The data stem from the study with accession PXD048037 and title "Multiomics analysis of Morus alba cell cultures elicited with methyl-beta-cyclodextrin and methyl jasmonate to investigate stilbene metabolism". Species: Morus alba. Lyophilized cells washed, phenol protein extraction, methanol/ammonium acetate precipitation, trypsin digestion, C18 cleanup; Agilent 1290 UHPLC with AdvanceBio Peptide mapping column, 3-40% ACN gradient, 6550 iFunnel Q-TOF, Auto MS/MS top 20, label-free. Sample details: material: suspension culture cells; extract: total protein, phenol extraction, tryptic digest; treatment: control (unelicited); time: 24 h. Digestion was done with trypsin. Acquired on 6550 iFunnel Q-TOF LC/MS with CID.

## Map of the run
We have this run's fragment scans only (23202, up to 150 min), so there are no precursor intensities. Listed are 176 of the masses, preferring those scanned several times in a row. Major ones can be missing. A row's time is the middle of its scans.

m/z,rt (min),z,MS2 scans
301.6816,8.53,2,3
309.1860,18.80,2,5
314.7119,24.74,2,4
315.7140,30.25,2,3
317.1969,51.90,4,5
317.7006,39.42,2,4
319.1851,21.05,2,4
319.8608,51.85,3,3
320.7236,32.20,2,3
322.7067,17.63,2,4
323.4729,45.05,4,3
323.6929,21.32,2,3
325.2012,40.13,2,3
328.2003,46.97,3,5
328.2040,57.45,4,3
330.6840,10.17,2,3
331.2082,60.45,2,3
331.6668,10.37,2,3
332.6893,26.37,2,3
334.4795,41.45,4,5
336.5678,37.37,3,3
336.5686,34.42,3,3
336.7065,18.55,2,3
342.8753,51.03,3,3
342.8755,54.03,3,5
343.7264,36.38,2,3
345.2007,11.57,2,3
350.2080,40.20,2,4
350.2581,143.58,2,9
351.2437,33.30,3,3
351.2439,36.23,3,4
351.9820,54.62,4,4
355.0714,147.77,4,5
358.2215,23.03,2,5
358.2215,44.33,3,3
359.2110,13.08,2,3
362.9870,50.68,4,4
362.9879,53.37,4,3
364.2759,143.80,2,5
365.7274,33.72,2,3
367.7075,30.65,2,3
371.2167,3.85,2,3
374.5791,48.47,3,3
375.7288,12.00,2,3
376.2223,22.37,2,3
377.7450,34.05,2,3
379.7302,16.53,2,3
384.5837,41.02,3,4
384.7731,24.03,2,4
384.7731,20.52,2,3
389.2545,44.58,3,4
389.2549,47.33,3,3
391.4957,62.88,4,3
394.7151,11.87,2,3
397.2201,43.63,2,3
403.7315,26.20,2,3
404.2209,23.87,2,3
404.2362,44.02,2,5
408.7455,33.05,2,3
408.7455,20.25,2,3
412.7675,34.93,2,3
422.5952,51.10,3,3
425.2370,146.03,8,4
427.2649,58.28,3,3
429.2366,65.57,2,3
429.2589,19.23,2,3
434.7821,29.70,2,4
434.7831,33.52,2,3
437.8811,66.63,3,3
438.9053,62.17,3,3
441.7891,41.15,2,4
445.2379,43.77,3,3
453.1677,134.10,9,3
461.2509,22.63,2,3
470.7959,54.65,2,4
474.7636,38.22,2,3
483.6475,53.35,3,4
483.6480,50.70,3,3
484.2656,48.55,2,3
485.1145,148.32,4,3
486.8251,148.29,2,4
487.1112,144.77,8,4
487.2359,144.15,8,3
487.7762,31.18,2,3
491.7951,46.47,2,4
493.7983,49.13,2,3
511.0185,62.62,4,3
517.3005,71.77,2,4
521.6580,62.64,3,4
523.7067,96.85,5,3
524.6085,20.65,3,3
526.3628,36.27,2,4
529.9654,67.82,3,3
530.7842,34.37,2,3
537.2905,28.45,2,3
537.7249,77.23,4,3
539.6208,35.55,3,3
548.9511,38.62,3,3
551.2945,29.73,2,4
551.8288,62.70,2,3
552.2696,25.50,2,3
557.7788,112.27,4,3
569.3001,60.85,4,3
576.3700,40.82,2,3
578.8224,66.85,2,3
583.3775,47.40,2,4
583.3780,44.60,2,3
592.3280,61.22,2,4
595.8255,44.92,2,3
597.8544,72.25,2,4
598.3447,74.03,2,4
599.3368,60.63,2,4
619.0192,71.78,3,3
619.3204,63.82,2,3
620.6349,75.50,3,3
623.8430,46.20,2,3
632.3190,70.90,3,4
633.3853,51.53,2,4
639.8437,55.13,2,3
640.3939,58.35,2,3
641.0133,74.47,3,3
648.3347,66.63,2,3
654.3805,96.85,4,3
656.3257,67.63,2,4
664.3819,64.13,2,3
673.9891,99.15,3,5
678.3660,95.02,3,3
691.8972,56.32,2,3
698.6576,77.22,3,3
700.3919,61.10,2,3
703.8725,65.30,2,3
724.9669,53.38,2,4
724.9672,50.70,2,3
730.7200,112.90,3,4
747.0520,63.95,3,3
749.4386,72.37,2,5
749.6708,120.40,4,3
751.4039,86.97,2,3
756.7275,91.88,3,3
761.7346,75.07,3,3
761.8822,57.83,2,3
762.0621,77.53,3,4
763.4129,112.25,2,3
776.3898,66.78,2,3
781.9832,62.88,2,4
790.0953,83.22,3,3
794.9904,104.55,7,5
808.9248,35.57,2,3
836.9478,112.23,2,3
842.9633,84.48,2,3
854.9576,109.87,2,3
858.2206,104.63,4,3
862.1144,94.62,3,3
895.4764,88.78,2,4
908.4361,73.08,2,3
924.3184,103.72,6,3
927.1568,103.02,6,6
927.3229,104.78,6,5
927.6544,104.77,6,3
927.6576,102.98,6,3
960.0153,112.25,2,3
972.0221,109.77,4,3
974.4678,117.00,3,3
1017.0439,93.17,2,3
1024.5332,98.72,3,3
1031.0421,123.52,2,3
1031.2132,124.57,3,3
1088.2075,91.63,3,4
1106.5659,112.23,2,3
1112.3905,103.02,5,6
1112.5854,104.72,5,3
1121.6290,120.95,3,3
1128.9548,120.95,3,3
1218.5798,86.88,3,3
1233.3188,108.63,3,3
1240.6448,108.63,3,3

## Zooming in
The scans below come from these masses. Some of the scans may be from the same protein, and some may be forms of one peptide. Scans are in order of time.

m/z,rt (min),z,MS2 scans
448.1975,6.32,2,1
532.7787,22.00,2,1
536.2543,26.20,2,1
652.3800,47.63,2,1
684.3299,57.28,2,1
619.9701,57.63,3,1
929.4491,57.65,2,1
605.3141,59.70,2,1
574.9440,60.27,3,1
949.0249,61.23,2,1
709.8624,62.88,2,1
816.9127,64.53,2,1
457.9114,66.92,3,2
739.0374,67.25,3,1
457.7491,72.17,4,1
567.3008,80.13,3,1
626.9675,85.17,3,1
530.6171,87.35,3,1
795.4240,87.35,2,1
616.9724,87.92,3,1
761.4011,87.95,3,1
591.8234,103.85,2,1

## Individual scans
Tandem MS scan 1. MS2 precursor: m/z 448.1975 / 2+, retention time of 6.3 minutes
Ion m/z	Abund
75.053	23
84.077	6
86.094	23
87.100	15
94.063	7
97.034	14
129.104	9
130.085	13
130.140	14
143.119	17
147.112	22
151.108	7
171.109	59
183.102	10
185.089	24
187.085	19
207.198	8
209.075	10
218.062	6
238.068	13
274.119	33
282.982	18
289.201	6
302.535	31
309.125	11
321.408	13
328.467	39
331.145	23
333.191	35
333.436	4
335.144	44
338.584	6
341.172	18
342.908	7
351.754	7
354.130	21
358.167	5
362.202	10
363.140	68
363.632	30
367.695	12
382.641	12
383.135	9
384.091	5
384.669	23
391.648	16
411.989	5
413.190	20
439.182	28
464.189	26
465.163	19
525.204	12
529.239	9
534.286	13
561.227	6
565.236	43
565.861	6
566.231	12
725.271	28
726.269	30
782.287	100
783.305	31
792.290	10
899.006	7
What each peak is: {"335.14": "y2", "464.19": "y3", "565.24": "y4", "725.27": "y5", "363.14": "y5^2", "782.29": "y6", "391.65": "y6^2", "171.11": "b2", "331.15": "b3", "561.23": "b5", "274.12": "y4-H2O^2", "354.13": "y5-H2O^2", "382.64": "y6-H2O^2", "383.14": "y6-NH3^2", "143.12": "a2", "439.18": "precursor-H2O^2", "86.09": "imm L/I"}
Peptide matches:
1. LGC[Carbamidomethyl]TEC[Carbamidomethyl]R [0.90]
Protein: Stress up-regulated Nod 19 protein (L484_011611, W9RZ49, Morus notabilis)

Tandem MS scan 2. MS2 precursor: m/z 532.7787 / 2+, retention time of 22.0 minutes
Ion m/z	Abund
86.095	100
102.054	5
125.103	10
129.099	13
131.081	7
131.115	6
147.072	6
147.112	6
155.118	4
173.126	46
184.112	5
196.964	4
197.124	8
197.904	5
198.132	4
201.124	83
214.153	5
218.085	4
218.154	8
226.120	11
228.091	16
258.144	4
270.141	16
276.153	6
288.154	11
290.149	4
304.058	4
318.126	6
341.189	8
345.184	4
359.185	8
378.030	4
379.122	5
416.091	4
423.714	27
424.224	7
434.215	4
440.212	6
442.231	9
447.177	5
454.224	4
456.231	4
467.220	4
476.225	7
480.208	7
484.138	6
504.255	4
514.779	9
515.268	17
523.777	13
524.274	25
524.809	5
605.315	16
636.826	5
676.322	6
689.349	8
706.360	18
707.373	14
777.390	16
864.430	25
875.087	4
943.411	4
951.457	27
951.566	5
What each peak is: {"147.11": "y1", "276.15": "y2", "605.32": "y5", "706.36": "y6", "777.39": "y7", "864.43": "y8", "951.46": "y9", "201.12": "b2", "288.15": "b3", "676.32": "b7", "258.14": "y2-H2O", "689.35": "y6-NH3", "423.71": "y8-H2O^2", "270.14": "b3-H2O", "442.23": "b5-H2O", "173.13": "a2", "523.78": "precursor-H2O^2", "318.13": "TTD internal", "86.10": "imm L/I", "102.05": "imm E"}
Peptide matches:
1. LSSATTDLEK [0.99]
Protein: ATP synthase subunit delta', mitochondrial (L484_008025, W9QU14, Morus notabilis)

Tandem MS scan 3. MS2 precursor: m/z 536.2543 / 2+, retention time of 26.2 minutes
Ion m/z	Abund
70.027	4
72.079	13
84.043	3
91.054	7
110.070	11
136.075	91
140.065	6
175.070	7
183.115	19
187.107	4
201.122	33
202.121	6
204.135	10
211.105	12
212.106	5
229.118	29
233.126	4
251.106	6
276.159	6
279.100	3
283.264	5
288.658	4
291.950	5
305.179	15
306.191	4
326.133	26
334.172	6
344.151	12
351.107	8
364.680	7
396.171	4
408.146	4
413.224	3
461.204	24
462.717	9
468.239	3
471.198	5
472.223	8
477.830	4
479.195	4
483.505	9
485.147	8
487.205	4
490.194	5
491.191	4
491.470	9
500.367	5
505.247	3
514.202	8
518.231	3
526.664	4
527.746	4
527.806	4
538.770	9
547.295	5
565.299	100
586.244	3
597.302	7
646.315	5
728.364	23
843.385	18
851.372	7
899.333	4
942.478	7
What each peak is: {"204.14": "y2", "305.18": "y3", "468.24": "y4", "565.30": "y5", "728.36": "y6", "364.68": "y6^2", "843.39": "y7", "229.12": "b2", "344.15": "b3", "187.11": "y2-NH3", "547.30": "y5-H2O", "211.11": "b2-H2O", "326.13": "b3-H2O", "586.24": "b5-H2O", "201.12": "a2", "527.75": "precursor-NH3^2", "279.10": "DY internal", "72.08": "imm V", "136.08": "imm Y"}
Peptide matches:
1. EVDYPYTGK [0.99]
Protein: Cysteine proteinase 15A (L484_019413, W9S1N3, Morus notabilis)

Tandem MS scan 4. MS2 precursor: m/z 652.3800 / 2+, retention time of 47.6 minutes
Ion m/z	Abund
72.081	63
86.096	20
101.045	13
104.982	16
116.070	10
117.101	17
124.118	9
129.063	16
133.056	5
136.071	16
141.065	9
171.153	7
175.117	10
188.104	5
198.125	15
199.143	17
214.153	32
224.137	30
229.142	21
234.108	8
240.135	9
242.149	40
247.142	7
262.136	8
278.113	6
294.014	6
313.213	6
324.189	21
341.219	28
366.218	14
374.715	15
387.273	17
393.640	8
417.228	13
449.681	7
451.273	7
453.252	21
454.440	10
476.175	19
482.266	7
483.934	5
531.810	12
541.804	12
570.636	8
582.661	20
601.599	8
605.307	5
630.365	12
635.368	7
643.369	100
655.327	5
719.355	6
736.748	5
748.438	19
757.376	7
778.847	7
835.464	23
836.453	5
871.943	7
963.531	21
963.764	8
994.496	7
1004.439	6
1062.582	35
What each peak is: {"175.12": "y1", "387.27": "y3", "748.44": "y6", "374.72": "y6^2", "835.46": "y7", "963.53": "y8", "482.27": "y8^2", "1062.58": "y9", "531.81": "y9^2", "242.15": "b2", "341.22": "b3", "224.14": "b2-H2O", "324.19": "b3-NH3", "451.27": "b4-H2O", "214.15": "a2", "643.37": "precursor-H2O^2", "72.08": "imm V", "86.10": "imm L/I"}
Peptide matches:
1. QIVQSPTYIVR [0.90]
Protein: Aspartic proteinase nepenthesin-1 (L484_023982, W9R8P6, Morus notabilis)

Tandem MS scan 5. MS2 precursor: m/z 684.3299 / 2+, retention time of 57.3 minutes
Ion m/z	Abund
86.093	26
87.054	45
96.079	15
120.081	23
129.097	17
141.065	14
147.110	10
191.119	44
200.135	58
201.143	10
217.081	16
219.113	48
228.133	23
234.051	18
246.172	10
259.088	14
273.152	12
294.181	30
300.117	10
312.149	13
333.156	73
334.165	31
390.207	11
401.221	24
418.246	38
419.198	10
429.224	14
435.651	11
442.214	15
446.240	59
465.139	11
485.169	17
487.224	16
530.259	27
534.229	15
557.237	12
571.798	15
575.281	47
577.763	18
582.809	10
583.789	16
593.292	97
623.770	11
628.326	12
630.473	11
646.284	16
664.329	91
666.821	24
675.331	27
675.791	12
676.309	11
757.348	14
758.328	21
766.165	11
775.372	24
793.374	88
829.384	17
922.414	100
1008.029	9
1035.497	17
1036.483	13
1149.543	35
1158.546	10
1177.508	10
What each peak is: {"294.18": "y2", "593.29": "y5", "664.33": "y6", "793.37": "y7", "922.41": "y8", "1035.50": "y9", "1149.54": "y10", "219.11": "b2", "333.16": "b3", "446.24": "b4", "575.28": "b5", "757.35": "b7-H2O", "758.33": "b7-NH3", "191.12": "a2", "418.25": "a4", "228.13": "NL internal", "300.12": "PSD internal", "120.08": "imm F"}
Peptide matches:
1. AFNLEEAPSDFK [0.99]
Protein: Glutaredoxin-dependent peroxiredoxin (L484_007342, W9QVC2, Morus notabilis)

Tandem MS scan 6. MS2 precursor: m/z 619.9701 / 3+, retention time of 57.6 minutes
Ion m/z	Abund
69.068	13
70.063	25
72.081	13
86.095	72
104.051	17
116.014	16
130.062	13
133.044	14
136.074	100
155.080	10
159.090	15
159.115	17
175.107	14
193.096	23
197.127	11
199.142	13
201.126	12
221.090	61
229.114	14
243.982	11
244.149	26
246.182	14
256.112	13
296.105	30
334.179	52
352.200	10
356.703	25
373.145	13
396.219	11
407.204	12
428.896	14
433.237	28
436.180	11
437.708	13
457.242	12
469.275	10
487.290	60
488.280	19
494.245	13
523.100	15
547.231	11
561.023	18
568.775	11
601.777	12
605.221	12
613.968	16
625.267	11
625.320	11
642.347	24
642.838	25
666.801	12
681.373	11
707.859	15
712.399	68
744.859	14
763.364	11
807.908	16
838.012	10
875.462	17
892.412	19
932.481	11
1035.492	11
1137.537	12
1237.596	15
What each peak is: {"246.18": "y2", "487.29": "y5", "244.15": "y5^2", "712.40": "y7", "356.70": "y7^2", "875.46": "y8", "1035.49": "y9", "568.78": "y10^2", "1237.60": "y11", "221.09": "b2", "334.18": "b3", "469.28": "y5-H2O", "892.41": "y16-NH3^2", "193.10": "a2", "613.97": "precursor-H2O^3", "155.08": "PG internal", "70.06": "imm P", "72.08": "imm V", "86.10": "imm L/I", "104.05": "imm M", "133.04": "imm C(cam)", "136.07": "imm Y"}
Peptide matches:
1. GYIVGMTTC[Carbamidomethyl]YPQPGSVK [0.99]
Protein: Stress up-regulated Nod 19 protein (L484_011611, W9RZ49, Morus notabilis)

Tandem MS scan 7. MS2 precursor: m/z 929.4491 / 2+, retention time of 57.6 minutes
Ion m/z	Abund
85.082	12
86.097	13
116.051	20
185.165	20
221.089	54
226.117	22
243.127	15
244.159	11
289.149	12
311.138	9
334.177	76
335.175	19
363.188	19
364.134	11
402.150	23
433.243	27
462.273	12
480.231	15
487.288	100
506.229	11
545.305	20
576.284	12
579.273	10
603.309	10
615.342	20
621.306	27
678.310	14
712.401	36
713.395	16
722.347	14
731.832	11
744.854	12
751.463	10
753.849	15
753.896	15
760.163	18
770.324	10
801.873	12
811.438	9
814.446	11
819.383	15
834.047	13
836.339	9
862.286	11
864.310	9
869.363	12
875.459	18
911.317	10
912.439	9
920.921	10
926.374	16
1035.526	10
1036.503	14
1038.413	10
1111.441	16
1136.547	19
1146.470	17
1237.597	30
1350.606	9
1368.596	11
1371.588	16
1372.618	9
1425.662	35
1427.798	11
The same neutral mass as scan 6, in a different charge state and at about the same time. Recurring here: scan 6's b2, b3, y5, y7, y8 and y11.
What each peak is: {"487.29": "y5", "615.34": "y6", "712.40": "y7", "875.46": "y8", "1136.55": "y10", "1237.60": "y11", "1425.66": "y13", "221.09": "b2", "334.18": "b3", "433.24": "b4", "621.31": "b6", "722.35": "b7", "1371.59": "b12", "1350.61": "y12-H2O", "753.85": "y14-H2O^2", "920.92": "precursor-NH3^2", "226.12": "PQ internal", "86.10": "imm L/I"}
Peptide matches:
1. GYIVGMTTC[Carbamidomethyl]YPQPGSVK [0.99]
Protein: Stress up-regulated Nod 19 protein (L484_011611, W9RZ49, Morus notabilis)

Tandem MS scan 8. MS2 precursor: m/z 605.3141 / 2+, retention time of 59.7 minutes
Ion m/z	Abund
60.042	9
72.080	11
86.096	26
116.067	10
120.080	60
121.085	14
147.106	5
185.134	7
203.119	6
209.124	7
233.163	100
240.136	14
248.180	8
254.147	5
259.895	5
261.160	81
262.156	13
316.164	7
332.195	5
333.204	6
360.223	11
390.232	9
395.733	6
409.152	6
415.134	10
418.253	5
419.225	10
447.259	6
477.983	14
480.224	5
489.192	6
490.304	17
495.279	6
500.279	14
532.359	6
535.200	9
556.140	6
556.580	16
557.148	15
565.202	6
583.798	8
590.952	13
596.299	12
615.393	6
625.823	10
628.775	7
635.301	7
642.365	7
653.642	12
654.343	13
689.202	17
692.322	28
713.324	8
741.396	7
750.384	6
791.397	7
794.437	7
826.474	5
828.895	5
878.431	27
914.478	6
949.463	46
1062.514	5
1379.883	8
What each peak is: {"635.30": "y5", "692.32": "y6", "791.40": "y7", "878.43": "y8", "949.46": "y9", "261.16": "b2", "332.20": "b3", "419.23": "b4", "500.28": "b5-H2O", "233.16": "a2", "596.30": "precursor-H2O^2", "72.08": "imm V", "86.10": "imm L/I", "120.08": "imm F", "121.09": "imm F isotope"}
Peptide matches:
1. FLASVGMDELK [0.99]
Protein: Pleckstrin homology domain-containing family A member 8 (L484_027137, W9SBM5, Morus notabilis)

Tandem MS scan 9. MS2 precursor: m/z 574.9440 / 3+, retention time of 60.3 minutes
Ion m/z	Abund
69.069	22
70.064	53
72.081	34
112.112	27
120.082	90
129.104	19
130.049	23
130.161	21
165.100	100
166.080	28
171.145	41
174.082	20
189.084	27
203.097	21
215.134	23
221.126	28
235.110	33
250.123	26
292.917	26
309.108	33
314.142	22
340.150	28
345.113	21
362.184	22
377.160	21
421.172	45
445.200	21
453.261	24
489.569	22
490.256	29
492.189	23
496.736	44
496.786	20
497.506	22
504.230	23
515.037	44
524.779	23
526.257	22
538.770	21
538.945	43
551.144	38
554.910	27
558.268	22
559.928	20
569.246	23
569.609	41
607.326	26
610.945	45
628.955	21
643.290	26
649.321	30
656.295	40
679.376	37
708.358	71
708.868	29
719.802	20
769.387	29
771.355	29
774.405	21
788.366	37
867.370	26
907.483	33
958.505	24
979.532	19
What each peak is: {"656.30": "y5", "769.39": "y6", "979.53": "y8", "490.26": "y8^2", "607.33": "y10^2", "708.36": "y12^2", "788.37": "y13^2", "524.78": "y9-H2O^2", "649.32": "y11-NH3^2", "492.19": "b4-H2O", "70.06": "imm P", "120.08": "imm F"}
Peptide matches:
1. FC[Carbamidomethyl]TTFSPLLEENHK [0.90]
Protein: Pleckstrin homology domain-containing family A member 8 (L484_027137, W9SBM5, Morus notabilis)

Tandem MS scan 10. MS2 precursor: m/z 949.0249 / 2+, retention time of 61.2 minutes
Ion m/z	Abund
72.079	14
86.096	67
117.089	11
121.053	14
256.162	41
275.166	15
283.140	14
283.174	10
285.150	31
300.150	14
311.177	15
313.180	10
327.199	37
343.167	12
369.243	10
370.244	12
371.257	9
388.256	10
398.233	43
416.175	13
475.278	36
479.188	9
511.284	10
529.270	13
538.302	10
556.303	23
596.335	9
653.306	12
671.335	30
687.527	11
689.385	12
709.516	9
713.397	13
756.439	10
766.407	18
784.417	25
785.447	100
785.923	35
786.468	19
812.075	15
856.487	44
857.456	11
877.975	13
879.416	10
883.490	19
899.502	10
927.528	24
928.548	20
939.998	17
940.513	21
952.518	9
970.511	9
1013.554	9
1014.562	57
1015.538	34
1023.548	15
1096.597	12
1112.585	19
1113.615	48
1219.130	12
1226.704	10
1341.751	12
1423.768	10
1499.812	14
What each peak is: {"275.17": "y2", "388.26": "y3", "475.28": "y4", "785.45": "y7", "856.49": "y8", "927.53": "y9", "1014.56": "y10", "1113.62": "y11", "1226.70": "y12", "1341.75": "y13", "1499.81": "y15", "785.92": "y16^2", "877.98": "y18^2", "256.16": "b3", "327.20": "b4", "398.23": "b5", "556.30": "b7", "671.34": "b8", "784.42": "b9", "883.49": "b10", "970.51": "b11", "1112.59": "b13", "370.24": "y3-H2O", "1096.60": "y11-NH3", "713.40": "y14-NH3^2", "538.30": "b7-H2O", "766.41": "b9-H2O", "952.52": "b11-H2O", "1023.55": "b12-H2O", "940.00": "precursor-H2O^2", "940.51": "precursor-NH3^2", "283.14": "APN internal", "511.28": "PNVSL internal", "72.08": "imm V", "86.10": "imm L/I"}
Peptide matches:
1. AAIAAGTDIVSAAPNVSLQK [0.99]
Protein: Glutaredoxin-dependent peroxiredoxin (L484_007342, W9QVC2, Morus notabilis)

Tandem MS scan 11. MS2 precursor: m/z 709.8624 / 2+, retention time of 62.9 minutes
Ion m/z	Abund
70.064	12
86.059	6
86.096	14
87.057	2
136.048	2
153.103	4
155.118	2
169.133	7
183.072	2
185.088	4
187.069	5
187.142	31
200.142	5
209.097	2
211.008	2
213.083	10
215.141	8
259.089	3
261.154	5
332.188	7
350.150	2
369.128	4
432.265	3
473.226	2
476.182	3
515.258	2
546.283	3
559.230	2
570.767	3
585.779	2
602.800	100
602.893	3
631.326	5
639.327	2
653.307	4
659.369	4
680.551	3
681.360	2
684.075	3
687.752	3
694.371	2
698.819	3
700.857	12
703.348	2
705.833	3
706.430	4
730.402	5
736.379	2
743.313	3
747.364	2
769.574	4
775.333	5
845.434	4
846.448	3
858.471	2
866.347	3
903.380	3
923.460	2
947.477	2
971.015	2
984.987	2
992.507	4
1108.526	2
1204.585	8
What each peak is: {"261.15": "y2", "332.19": "y3", "546.28": "y5", "659.37": "y6", "730.40": "y7", "845.43": "y8", "992.51": "y9", "1204.59": "y11", "602.80": "y11^2", "653.31": "y12^2", "215.14": "b2", "187.14": "a2", "700.86": "precursor-H2O^2", "187.07": "DA internal", "70.06": "imm P", "86.10": "imm L/I"}
Peptide matches:
1. LTPDFDALDVANK [0.99]
Protein: a variant or close relative of 50S ribosomal protein L23, chloroplastic (L484_025406, W9R299, Morus notabilis)

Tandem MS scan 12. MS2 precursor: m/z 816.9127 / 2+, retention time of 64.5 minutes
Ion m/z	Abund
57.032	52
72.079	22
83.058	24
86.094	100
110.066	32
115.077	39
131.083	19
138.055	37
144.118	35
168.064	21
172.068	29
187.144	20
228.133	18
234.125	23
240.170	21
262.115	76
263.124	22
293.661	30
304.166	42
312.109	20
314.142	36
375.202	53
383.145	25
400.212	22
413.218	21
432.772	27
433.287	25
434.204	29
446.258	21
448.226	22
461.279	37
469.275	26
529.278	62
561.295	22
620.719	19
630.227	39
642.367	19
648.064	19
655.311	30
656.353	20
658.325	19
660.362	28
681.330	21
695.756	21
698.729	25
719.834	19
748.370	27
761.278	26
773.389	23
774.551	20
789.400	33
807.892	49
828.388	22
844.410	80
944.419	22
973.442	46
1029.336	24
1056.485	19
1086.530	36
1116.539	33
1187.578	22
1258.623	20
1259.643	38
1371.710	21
What each peak is: {"304.17": "y2", "844.41": "y8", "973.44": "y9", "1086.53": "y10", "1187.58": "y11", "1371.71": "y13", "262.12": "b2", "375.20": "b3", "660.36": "b6", "789.40": "b7", "1258.62": "b12", "529.28": "b5-H2O", "642.37": "b6-H2O", "234.13": "a2", "807.89": "precursor-H2O^2", "72.08": "imm V", "86.09": "imm L/I"}
Peptide matches:
1. NFIATLEPVTGDAER [0.99]
Protein: La-like protein (L484_007270, W9RMR2, Morus notabilis)

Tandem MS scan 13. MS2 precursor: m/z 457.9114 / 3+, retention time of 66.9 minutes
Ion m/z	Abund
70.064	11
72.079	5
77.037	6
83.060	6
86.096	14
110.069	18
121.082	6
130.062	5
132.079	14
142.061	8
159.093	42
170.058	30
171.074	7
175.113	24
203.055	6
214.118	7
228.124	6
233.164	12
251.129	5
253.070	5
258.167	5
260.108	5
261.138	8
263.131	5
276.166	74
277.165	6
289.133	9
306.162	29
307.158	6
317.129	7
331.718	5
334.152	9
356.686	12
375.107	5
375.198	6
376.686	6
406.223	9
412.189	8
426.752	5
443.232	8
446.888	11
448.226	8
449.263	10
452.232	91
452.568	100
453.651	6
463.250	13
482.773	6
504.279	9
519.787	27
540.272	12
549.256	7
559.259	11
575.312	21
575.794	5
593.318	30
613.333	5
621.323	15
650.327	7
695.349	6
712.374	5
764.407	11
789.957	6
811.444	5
What each peak is: {"276.17": "y2", "504.28": "y4", "575.31": "y5", "712.37": "y6", "356.69": "y6^2", "811.44": "y7", "406.22": "y7^2", "463.25": "y8^2", "519.79": "y9^2", "593.32": "y10^2", "334.15": "b2", "695.35": "y6-NH3", "540.27": "b9-NH3^2", "306.16": "a2", "452.23": "precursor-NH3^3", "214.12": "NV internal", "72.08": "imm V", "86.10": "imm L/I", "110.07": "imm H", "159.09": "imm W", "452.57": "precursor-NH3^3 isotope"}
Peptide matches:
1. WFLNVHAIDTR [0.99]
Protein: Stress up-regulated Nod 19 protein (L484_011611, W9RZ49, Morus notabilis)

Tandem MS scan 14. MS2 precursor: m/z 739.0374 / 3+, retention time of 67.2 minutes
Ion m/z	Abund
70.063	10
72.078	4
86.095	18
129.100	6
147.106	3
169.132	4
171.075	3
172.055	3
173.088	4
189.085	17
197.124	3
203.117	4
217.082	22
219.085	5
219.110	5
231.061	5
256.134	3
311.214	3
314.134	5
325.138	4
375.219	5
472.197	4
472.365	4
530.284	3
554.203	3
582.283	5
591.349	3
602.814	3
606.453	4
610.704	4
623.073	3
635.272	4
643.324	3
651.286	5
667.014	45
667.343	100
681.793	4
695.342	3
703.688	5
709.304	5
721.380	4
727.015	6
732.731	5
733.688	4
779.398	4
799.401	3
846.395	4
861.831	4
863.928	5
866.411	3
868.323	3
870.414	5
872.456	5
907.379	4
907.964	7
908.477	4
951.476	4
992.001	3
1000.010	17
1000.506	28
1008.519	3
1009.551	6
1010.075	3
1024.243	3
What each peak is: {"779.40": "y13^2", "872.46": "y15^2", "907.96": "y16^2", "951.48": "y17^2", "1000.01": "y18^2", "217.08": "b2", "314.13": "b3", "472.20": "b5", "863.93": "y15-NH3^2", "189.09": "a2", "70.06": "imm P", "72.08": "imm V", "86.10": "imm L/I", "1000.51": "y18^2 isotope"}
Peptide matches:
1. SEPSASVELNSHNFDELVIK [0.90]
Protein: protein disulfide-isomerase (L484_009835, W9SCL0, Morus notabilis)

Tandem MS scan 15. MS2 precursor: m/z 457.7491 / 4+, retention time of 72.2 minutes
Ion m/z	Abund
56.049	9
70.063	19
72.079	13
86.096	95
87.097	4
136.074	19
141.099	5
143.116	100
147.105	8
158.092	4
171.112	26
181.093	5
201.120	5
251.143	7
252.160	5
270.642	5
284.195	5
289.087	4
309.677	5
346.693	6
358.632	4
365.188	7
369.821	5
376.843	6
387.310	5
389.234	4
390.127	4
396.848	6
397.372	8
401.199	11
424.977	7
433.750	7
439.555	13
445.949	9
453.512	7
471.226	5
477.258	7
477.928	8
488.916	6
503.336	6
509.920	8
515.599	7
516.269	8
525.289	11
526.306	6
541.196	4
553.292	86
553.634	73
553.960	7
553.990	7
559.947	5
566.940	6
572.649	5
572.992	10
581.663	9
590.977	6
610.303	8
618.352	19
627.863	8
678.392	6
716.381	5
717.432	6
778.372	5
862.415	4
What each peak is: {"503.34": "y4", "618.35": "y5", "309.68": "y5^2", "717.43": "y6", "477.26": "y12^3", "515.60": "y13^3", "553.29": "y14^3", "171.11": "b2", "284.20": "b3", "516.27": "y9-NH3^2", "143.12": "a2", "70.06": "imm P", "72.08": "imm V", "86.10": "imm L/I", "136.07": "imm Y", "87.10": "imm L/I isotope"}
Peptide matches:
1. GLLDIHMPAYVDSIRK [0.85]
Protein: beta-glucosidase (L484_009351, W9RE06, Morus notabilis)

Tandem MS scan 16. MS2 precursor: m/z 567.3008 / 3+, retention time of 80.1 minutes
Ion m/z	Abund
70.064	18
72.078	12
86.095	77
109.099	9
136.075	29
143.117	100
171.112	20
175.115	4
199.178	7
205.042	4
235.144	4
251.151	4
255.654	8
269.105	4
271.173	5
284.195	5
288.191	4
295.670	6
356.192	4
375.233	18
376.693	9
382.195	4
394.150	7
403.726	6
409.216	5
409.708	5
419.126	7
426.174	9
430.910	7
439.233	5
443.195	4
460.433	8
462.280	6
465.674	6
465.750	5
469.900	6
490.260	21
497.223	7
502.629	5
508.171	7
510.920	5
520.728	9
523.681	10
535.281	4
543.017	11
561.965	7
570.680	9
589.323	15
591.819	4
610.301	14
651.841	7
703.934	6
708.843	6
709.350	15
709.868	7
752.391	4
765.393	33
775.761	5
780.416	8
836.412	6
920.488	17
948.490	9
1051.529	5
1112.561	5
Against scan 15, this peptide measures about 128.09 Da lighter. The peaks in common include scan 15's b2 and b3. Moved by the same mass: scan 15's y5 to 490.26 (y4 here).
What each peak is: {"375.23": "y3", "490.26": "y4", "589.32": "y5", "752.39": "y6", "376.69": "y6^2", "920.49": "y8", "1051.53": "y9", "708.84": "y12^2", "765.39": "y13^2", "171.11": "b2", "284.20": "b3", "780.42": "b7", "439.23": "b8^2", "948.49": "b9", "271.17": "y2-NH3", "465.75": "b9-H2O^2", "143.12": "a2", "251.15": "IH internal", "269.11": "HM internal", "70.06": "imm P", "72.08": "imm V", "86.10": "imm L/I", "136.08": "imm Y"}
Peptide matches:
1. GLLDIHMPAYVDSIR [0.99]
Protein: beta-glucosidase (L484_009351, W9RE06, Morus notabilis)

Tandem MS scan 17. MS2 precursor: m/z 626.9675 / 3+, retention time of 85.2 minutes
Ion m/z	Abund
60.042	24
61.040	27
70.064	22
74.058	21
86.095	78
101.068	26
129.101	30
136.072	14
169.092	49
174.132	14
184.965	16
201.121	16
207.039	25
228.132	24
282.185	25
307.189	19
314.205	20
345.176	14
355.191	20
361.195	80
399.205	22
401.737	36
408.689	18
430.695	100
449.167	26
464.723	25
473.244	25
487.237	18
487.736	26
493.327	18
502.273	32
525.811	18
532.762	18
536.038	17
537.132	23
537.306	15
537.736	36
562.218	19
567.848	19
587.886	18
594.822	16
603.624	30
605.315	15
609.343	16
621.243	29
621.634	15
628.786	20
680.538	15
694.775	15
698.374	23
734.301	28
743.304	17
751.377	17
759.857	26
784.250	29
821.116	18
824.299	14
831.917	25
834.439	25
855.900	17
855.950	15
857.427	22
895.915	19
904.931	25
What each peak is: -
Peptide matches: no confident match

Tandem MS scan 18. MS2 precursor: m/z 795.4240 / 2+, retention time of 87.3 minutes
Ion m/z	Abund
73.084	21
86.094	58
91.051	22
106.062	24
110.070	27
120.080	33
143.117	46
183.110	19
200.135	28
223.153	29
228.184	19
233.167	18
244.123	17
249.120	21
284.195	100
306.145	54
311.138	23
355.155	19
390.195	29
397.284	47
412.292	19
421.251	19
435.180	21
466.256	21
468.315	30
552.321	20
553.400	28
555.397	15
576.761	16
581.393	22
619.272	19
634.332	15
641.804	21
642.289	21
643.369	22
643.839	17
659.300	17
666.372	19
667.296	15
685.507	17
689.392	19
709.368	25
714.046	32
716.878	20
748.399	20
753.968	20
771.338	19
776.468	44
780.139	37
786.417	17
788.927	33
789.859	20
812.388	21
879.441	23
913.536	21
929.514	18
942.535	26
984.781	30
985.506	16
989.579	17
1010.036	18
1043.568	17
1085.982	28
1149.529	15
What each peak is: {"421.25": "y3", "776.47": "y6", "913.54": "y7", "306.15": "b3", "435.18": "b4", "634.33": "y10-NH3^2", "659.30": "b6-H2O", "786.42": "precursor-H2O^2", "86.09": "imm L/I", "110.07": "imm H", "120.08": "imm F"}
Peptide matches:
1. SAFELEHIIEFVR [0.90]
Protein: protein disulfide-isomerase (L484_009835, W9SCL0, Morus notabilis)

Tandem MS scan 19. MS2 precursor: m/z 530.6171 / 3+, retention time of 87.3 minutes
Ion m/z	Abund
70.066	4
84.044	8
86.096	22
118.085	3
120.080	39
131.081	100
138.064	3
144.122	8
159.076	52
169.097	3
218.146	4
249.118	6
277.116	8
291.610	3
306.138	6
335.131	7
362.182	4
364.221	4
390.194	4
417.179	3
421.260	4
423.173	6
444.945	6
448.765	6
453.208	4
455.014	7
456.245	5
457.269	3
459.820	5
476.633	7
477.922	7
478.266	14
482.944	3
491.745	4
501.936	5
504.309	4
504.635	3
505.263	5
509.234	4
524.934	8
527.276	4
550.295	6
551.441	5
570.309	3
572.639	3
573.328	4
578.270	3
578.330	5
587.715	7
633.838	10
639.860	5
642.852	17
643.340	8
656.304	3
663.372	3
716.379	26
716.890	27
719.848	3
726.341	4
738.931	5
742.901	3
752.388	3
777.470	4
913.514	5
What each peak is: {"421.26": "y3", "550.30": "y4", "663.37": "y5", "913.51": "y7", "457.27": "y7^2", "578.33": "y9^2", "642.85": "y10^2", "716.38": "y11^2", "159.08": "b2", "633.84": "y10-H2O^2", "742.90": "y12-H2O^2", "417.18": "b4-H2O", "131.08": "a2", "524.93": "precursor-NH3^3", "277.12": "FE internal", "509.23": "ELEH internal", "84.04": "imm E-H2O", "86.10": "imm L/I", "120.08": "imm F"}
Peptide matches:
1. SAFELEHIIEFVR [0.99]
Protein: protein disulfide-isomerase (L484_009835, W9SCL0, Morus notabilis)

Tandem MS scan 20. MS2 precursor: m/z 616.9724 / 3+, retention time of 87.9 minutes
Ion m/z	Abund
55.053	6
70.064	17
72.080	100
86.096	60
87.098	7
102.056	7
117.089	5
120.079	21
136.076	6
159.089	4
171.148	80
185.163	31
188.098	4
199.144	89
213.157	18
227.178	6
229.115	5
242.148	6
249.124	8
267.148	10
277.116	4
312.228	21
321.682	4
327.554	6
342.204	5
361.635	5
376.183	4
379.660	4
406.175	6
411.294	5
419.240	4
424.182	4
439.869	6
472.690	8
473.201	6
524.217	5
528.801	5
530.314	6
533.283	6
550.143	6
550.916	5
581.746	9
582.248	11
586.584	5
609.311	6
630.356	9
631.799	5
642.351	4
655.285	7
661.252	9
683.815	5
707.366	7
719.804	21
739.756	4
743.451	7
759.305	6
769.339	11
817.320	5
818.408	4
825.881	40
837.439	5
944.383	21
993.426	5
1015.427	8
What each peak is: {"661.25": "y5", "944.38": "y7", "1015.43": "y8", "581.75": "y9^2", "655.29": "y10^2", "719.80": "y11^2", "769.34": "y12^2", "825.88": "y13^2", "199.14": "b2", "312.23": "b3", "411.29": "b4", "171.15": "a2", "185.16": "VL-CO internal", "213.16": "VL internal", "249.12": "EF-CO internal", "277.12": "EF internal", "342.20": "LVE internal", "376.18": "VEF internal", "70.06": "imm P", "72.08": "imm V", "86.10": "imm L/I", "102.06": "imm E", "120.08": "imm F", "87.10": "imm L/I isotope", "582.25": "y9^2 isotope"}
Peptide matches:
1. VVLVEFFAPWC[Carbamidomethyl]GHC[Carbamidomethyl]K [0.99]
Protein: protein disulfide-isomerase (L484_009835, W9SCL0, Morus notabilis)

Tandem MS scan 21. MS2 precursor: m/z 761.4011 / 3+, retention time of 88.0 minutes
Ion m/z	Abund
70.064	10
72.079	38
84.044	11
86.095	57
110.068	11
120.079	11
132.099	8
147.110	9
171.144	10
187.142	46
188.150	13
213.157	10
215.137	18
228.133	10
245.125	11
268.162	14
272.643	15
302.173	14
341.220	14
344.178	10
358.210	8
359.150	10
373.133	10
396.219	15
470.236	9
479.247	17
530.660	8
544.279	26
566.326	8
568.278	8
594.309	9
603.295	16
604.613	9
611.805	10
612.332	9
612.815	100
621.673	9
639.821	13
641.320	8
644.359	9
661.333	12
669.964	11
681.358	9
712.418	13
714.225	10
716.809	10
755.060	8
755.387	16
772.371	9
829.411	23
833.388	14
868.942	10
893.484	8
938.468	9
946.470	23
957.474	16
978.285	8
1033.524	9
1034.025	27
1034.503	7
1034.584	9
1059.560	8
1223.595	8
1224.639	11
What each peak is: {"544.28": "y5", "272.64": "y5^2", "829.41": "y8", "957.47": "y9", "479.25": "y9^2", "1224.64": "y12", "612.82": "y12^2", "213.16": "b2", "341.22": "b3", "245.13": "y2-NH3", "470.24": "y9-H2O^2", "755.06": "precursor-H2O^3", "755.39": "precursor-NH3^3", "228.13": "VQ internal", "268.16": "IPG internal", "344.18": "TEI internal", "396.22": "PGLQ internal", "70.06": "imm P", "72.08": "imm V", "84.04": "imm E-H2O", "86.10": "imm L/I"}
Peptide matches:
1. IVQEMTEIIPGLQGDIPANSR as its M+1 isotope [0.70]
Protein: a variant or close relative of beta-glucosidase (L484_009351, W9RE06, Morus notabilis), if the peptide is right

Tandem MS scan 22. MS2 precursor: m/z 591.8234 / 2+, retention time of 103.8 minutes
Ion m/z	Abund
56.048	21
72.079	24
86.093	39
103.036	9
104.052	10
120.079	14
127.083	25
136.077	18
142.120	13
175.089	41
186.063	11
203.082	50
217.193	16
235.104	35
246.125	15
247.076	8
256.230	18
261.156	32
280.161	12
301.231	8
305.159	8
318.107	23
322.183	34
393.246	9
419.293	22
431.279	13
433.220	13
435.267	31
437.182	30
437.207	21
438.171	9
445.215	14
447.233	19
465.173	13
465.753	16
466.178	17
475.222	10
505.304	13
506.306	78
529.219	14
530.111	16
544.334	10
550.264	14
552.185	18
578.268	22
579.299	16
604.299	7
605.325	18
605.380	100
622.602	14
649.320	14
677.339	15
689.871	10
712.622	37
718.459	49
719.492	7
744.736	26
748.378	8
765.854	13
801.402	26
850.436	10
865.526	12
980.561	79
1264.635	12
What each peak is: {"322.18": "y2", "435.27": "y3", "506.31": "y4", "605.38": "y5", "718.46": "y6", "865.53": "y7", "980.56": "y8", "203.08": "b2", "318.11": "b3", "465.17": "b4", "578.27": "b5", "677.34": "b6", "748.38": "b7", "305.16": "y2-NH3", "175.09": "a2", "437.18": "a4", "550.26": "a5", "261.16": "FL internal", "72.08": "imm V", "104.05": "imm M", "120.08": "imm F"}
Peptide matches:
1. AMDFLVALFR [0.99]
Protein: Pleckstrin homology domain-containing family A member 8 (L484_027137, W9SBM5, Morus notabilis)

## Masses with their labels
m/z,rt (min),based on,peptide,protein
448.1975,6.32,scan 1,LGC[Carbamidomethyl]TEC[Carbamidomethyl]R,Stress up-regulated Nod 19 protein (W9RZ49)
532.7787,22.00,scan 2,LSSATTDLEK,"ATP synthase subunit delta', mitochondrial (W9QU14)"
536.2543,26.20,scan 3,EVDYPYTGK,Cysteine proteinase 15A (W9S1N3)
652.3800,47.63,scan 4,QIVQSPTYIVR,Aspartic proteinase nepenthesin-1 (W9R8P6)
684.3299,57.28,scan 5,AFNLEEAPSDFK,Glutaredoxin-dependent peroxiredoxin (W9QVC2)
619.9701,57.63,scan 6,GYIVGMTTC[Carbamidomethyl]YPQPGSVK,Stress up-regulated Nod 19 protein (W9RZ49)
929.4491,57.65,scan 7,GYIVGMTTC[Carbamidomethyl]YPQPGSVK,Stress up-regulated Nod 19 protein (W9RZ49)
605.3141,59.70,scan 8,FLASVGMDELK,Pleckstrin homology domain-containing family A member 8 (W9SBM5)
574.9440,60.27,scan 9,FC[Carbamidomethyl]TTFSPLLEENHK,Pleckstrin homology domain-containing family A member 8 (W9SBM5)
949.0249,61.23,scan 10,AAIAAGTDIVSAAPNVSLQK,Glutaredoxin-dependent peroxiredoxin (W9QVC2)
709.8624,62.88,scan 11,LTPDFDALDVANK,"a variant or close relative of 50S ribosomal protein L23, chloroplastic (W9R299)"
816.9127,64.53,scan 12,NFIATLEPVTGDAER,La-like protein (W9RMR2)
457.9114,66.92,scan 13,WFLNVHAIDTR,Stress up-regulated Nod 19 protein (W9RZ49)
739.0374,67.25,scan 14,SEPSASVELNSHNFDELVIK,protein disulfide-isomerase (W9SCL0)
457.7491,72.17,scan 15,GLLDIHMPAYVDSIRK,beta-glucosidase (W9RE06)
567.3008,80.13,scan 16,GLLDIHMPAYVDSIR,beta-glucosidase (W9RE06)
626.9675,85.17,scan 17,not assigned,-
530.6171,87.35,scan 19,SAFELEHIIEFVR,protein disulfide-isomerase (W9SCL0)
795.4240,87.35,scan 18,SAFELEHIIEFVR,protein disulfide-isomerase (W9SCL0)
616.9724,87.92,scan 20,VVLVEFFAPWC[Carbamidomethyl]GHC[Carbamidomethyl]K,protein disulfide-isomerase (W9SCL0)
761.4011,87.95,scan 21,IVQEMTEIIPGLQGDIPANSR as its M+1 isotope (uncertain),"a variant or close relative of beta-glucosidase (W9RE06), if the peptide is right"
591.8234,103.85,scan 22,AMDFLVALFR,Pleckstrin homology domain-containing family A member 8 (W9SBM5)

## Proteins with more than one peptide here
- Scans 1, 6, 7 and 13: 3 peptides of Stress up-regulated Nod 19 protein (L484_011611, W9RZ49, Morus notabilis). These scans cover residues 174-184, 190-196 and 359-375 of its 420 residues.
- Scans 5 and 10: 2 peptides of Glutaredoxin-dependent peroxiredoxin (L484_007342, W9QVC2, Morus notabilis). These scans cover residues 31-50 and 187-198 of its 209 residues.
- Scans 8, 9 and 22: 3 peptides of Pleckstrin homology domain-containing family A member 8 (L484_027137, W9SBM5, Morus notabilis). These scans cover residues 106-115 and 179-203 of its 205 residues.
- Scans 14, 18, 19 and 20: 3 peptides of protein disulfide-isomerase (L484_009835, W9SCL0, Morus notabilis). These scans cover residues 52-66, 157-176 and 374-386 of its 439 residues.
- Scans 15 and 16: 2 peptides of beta-glucosidase (L484_009351, W9RE06, Morus notabilis). These scans cover residues 246-261 of its 620 residues. Scan 21 may belong here too.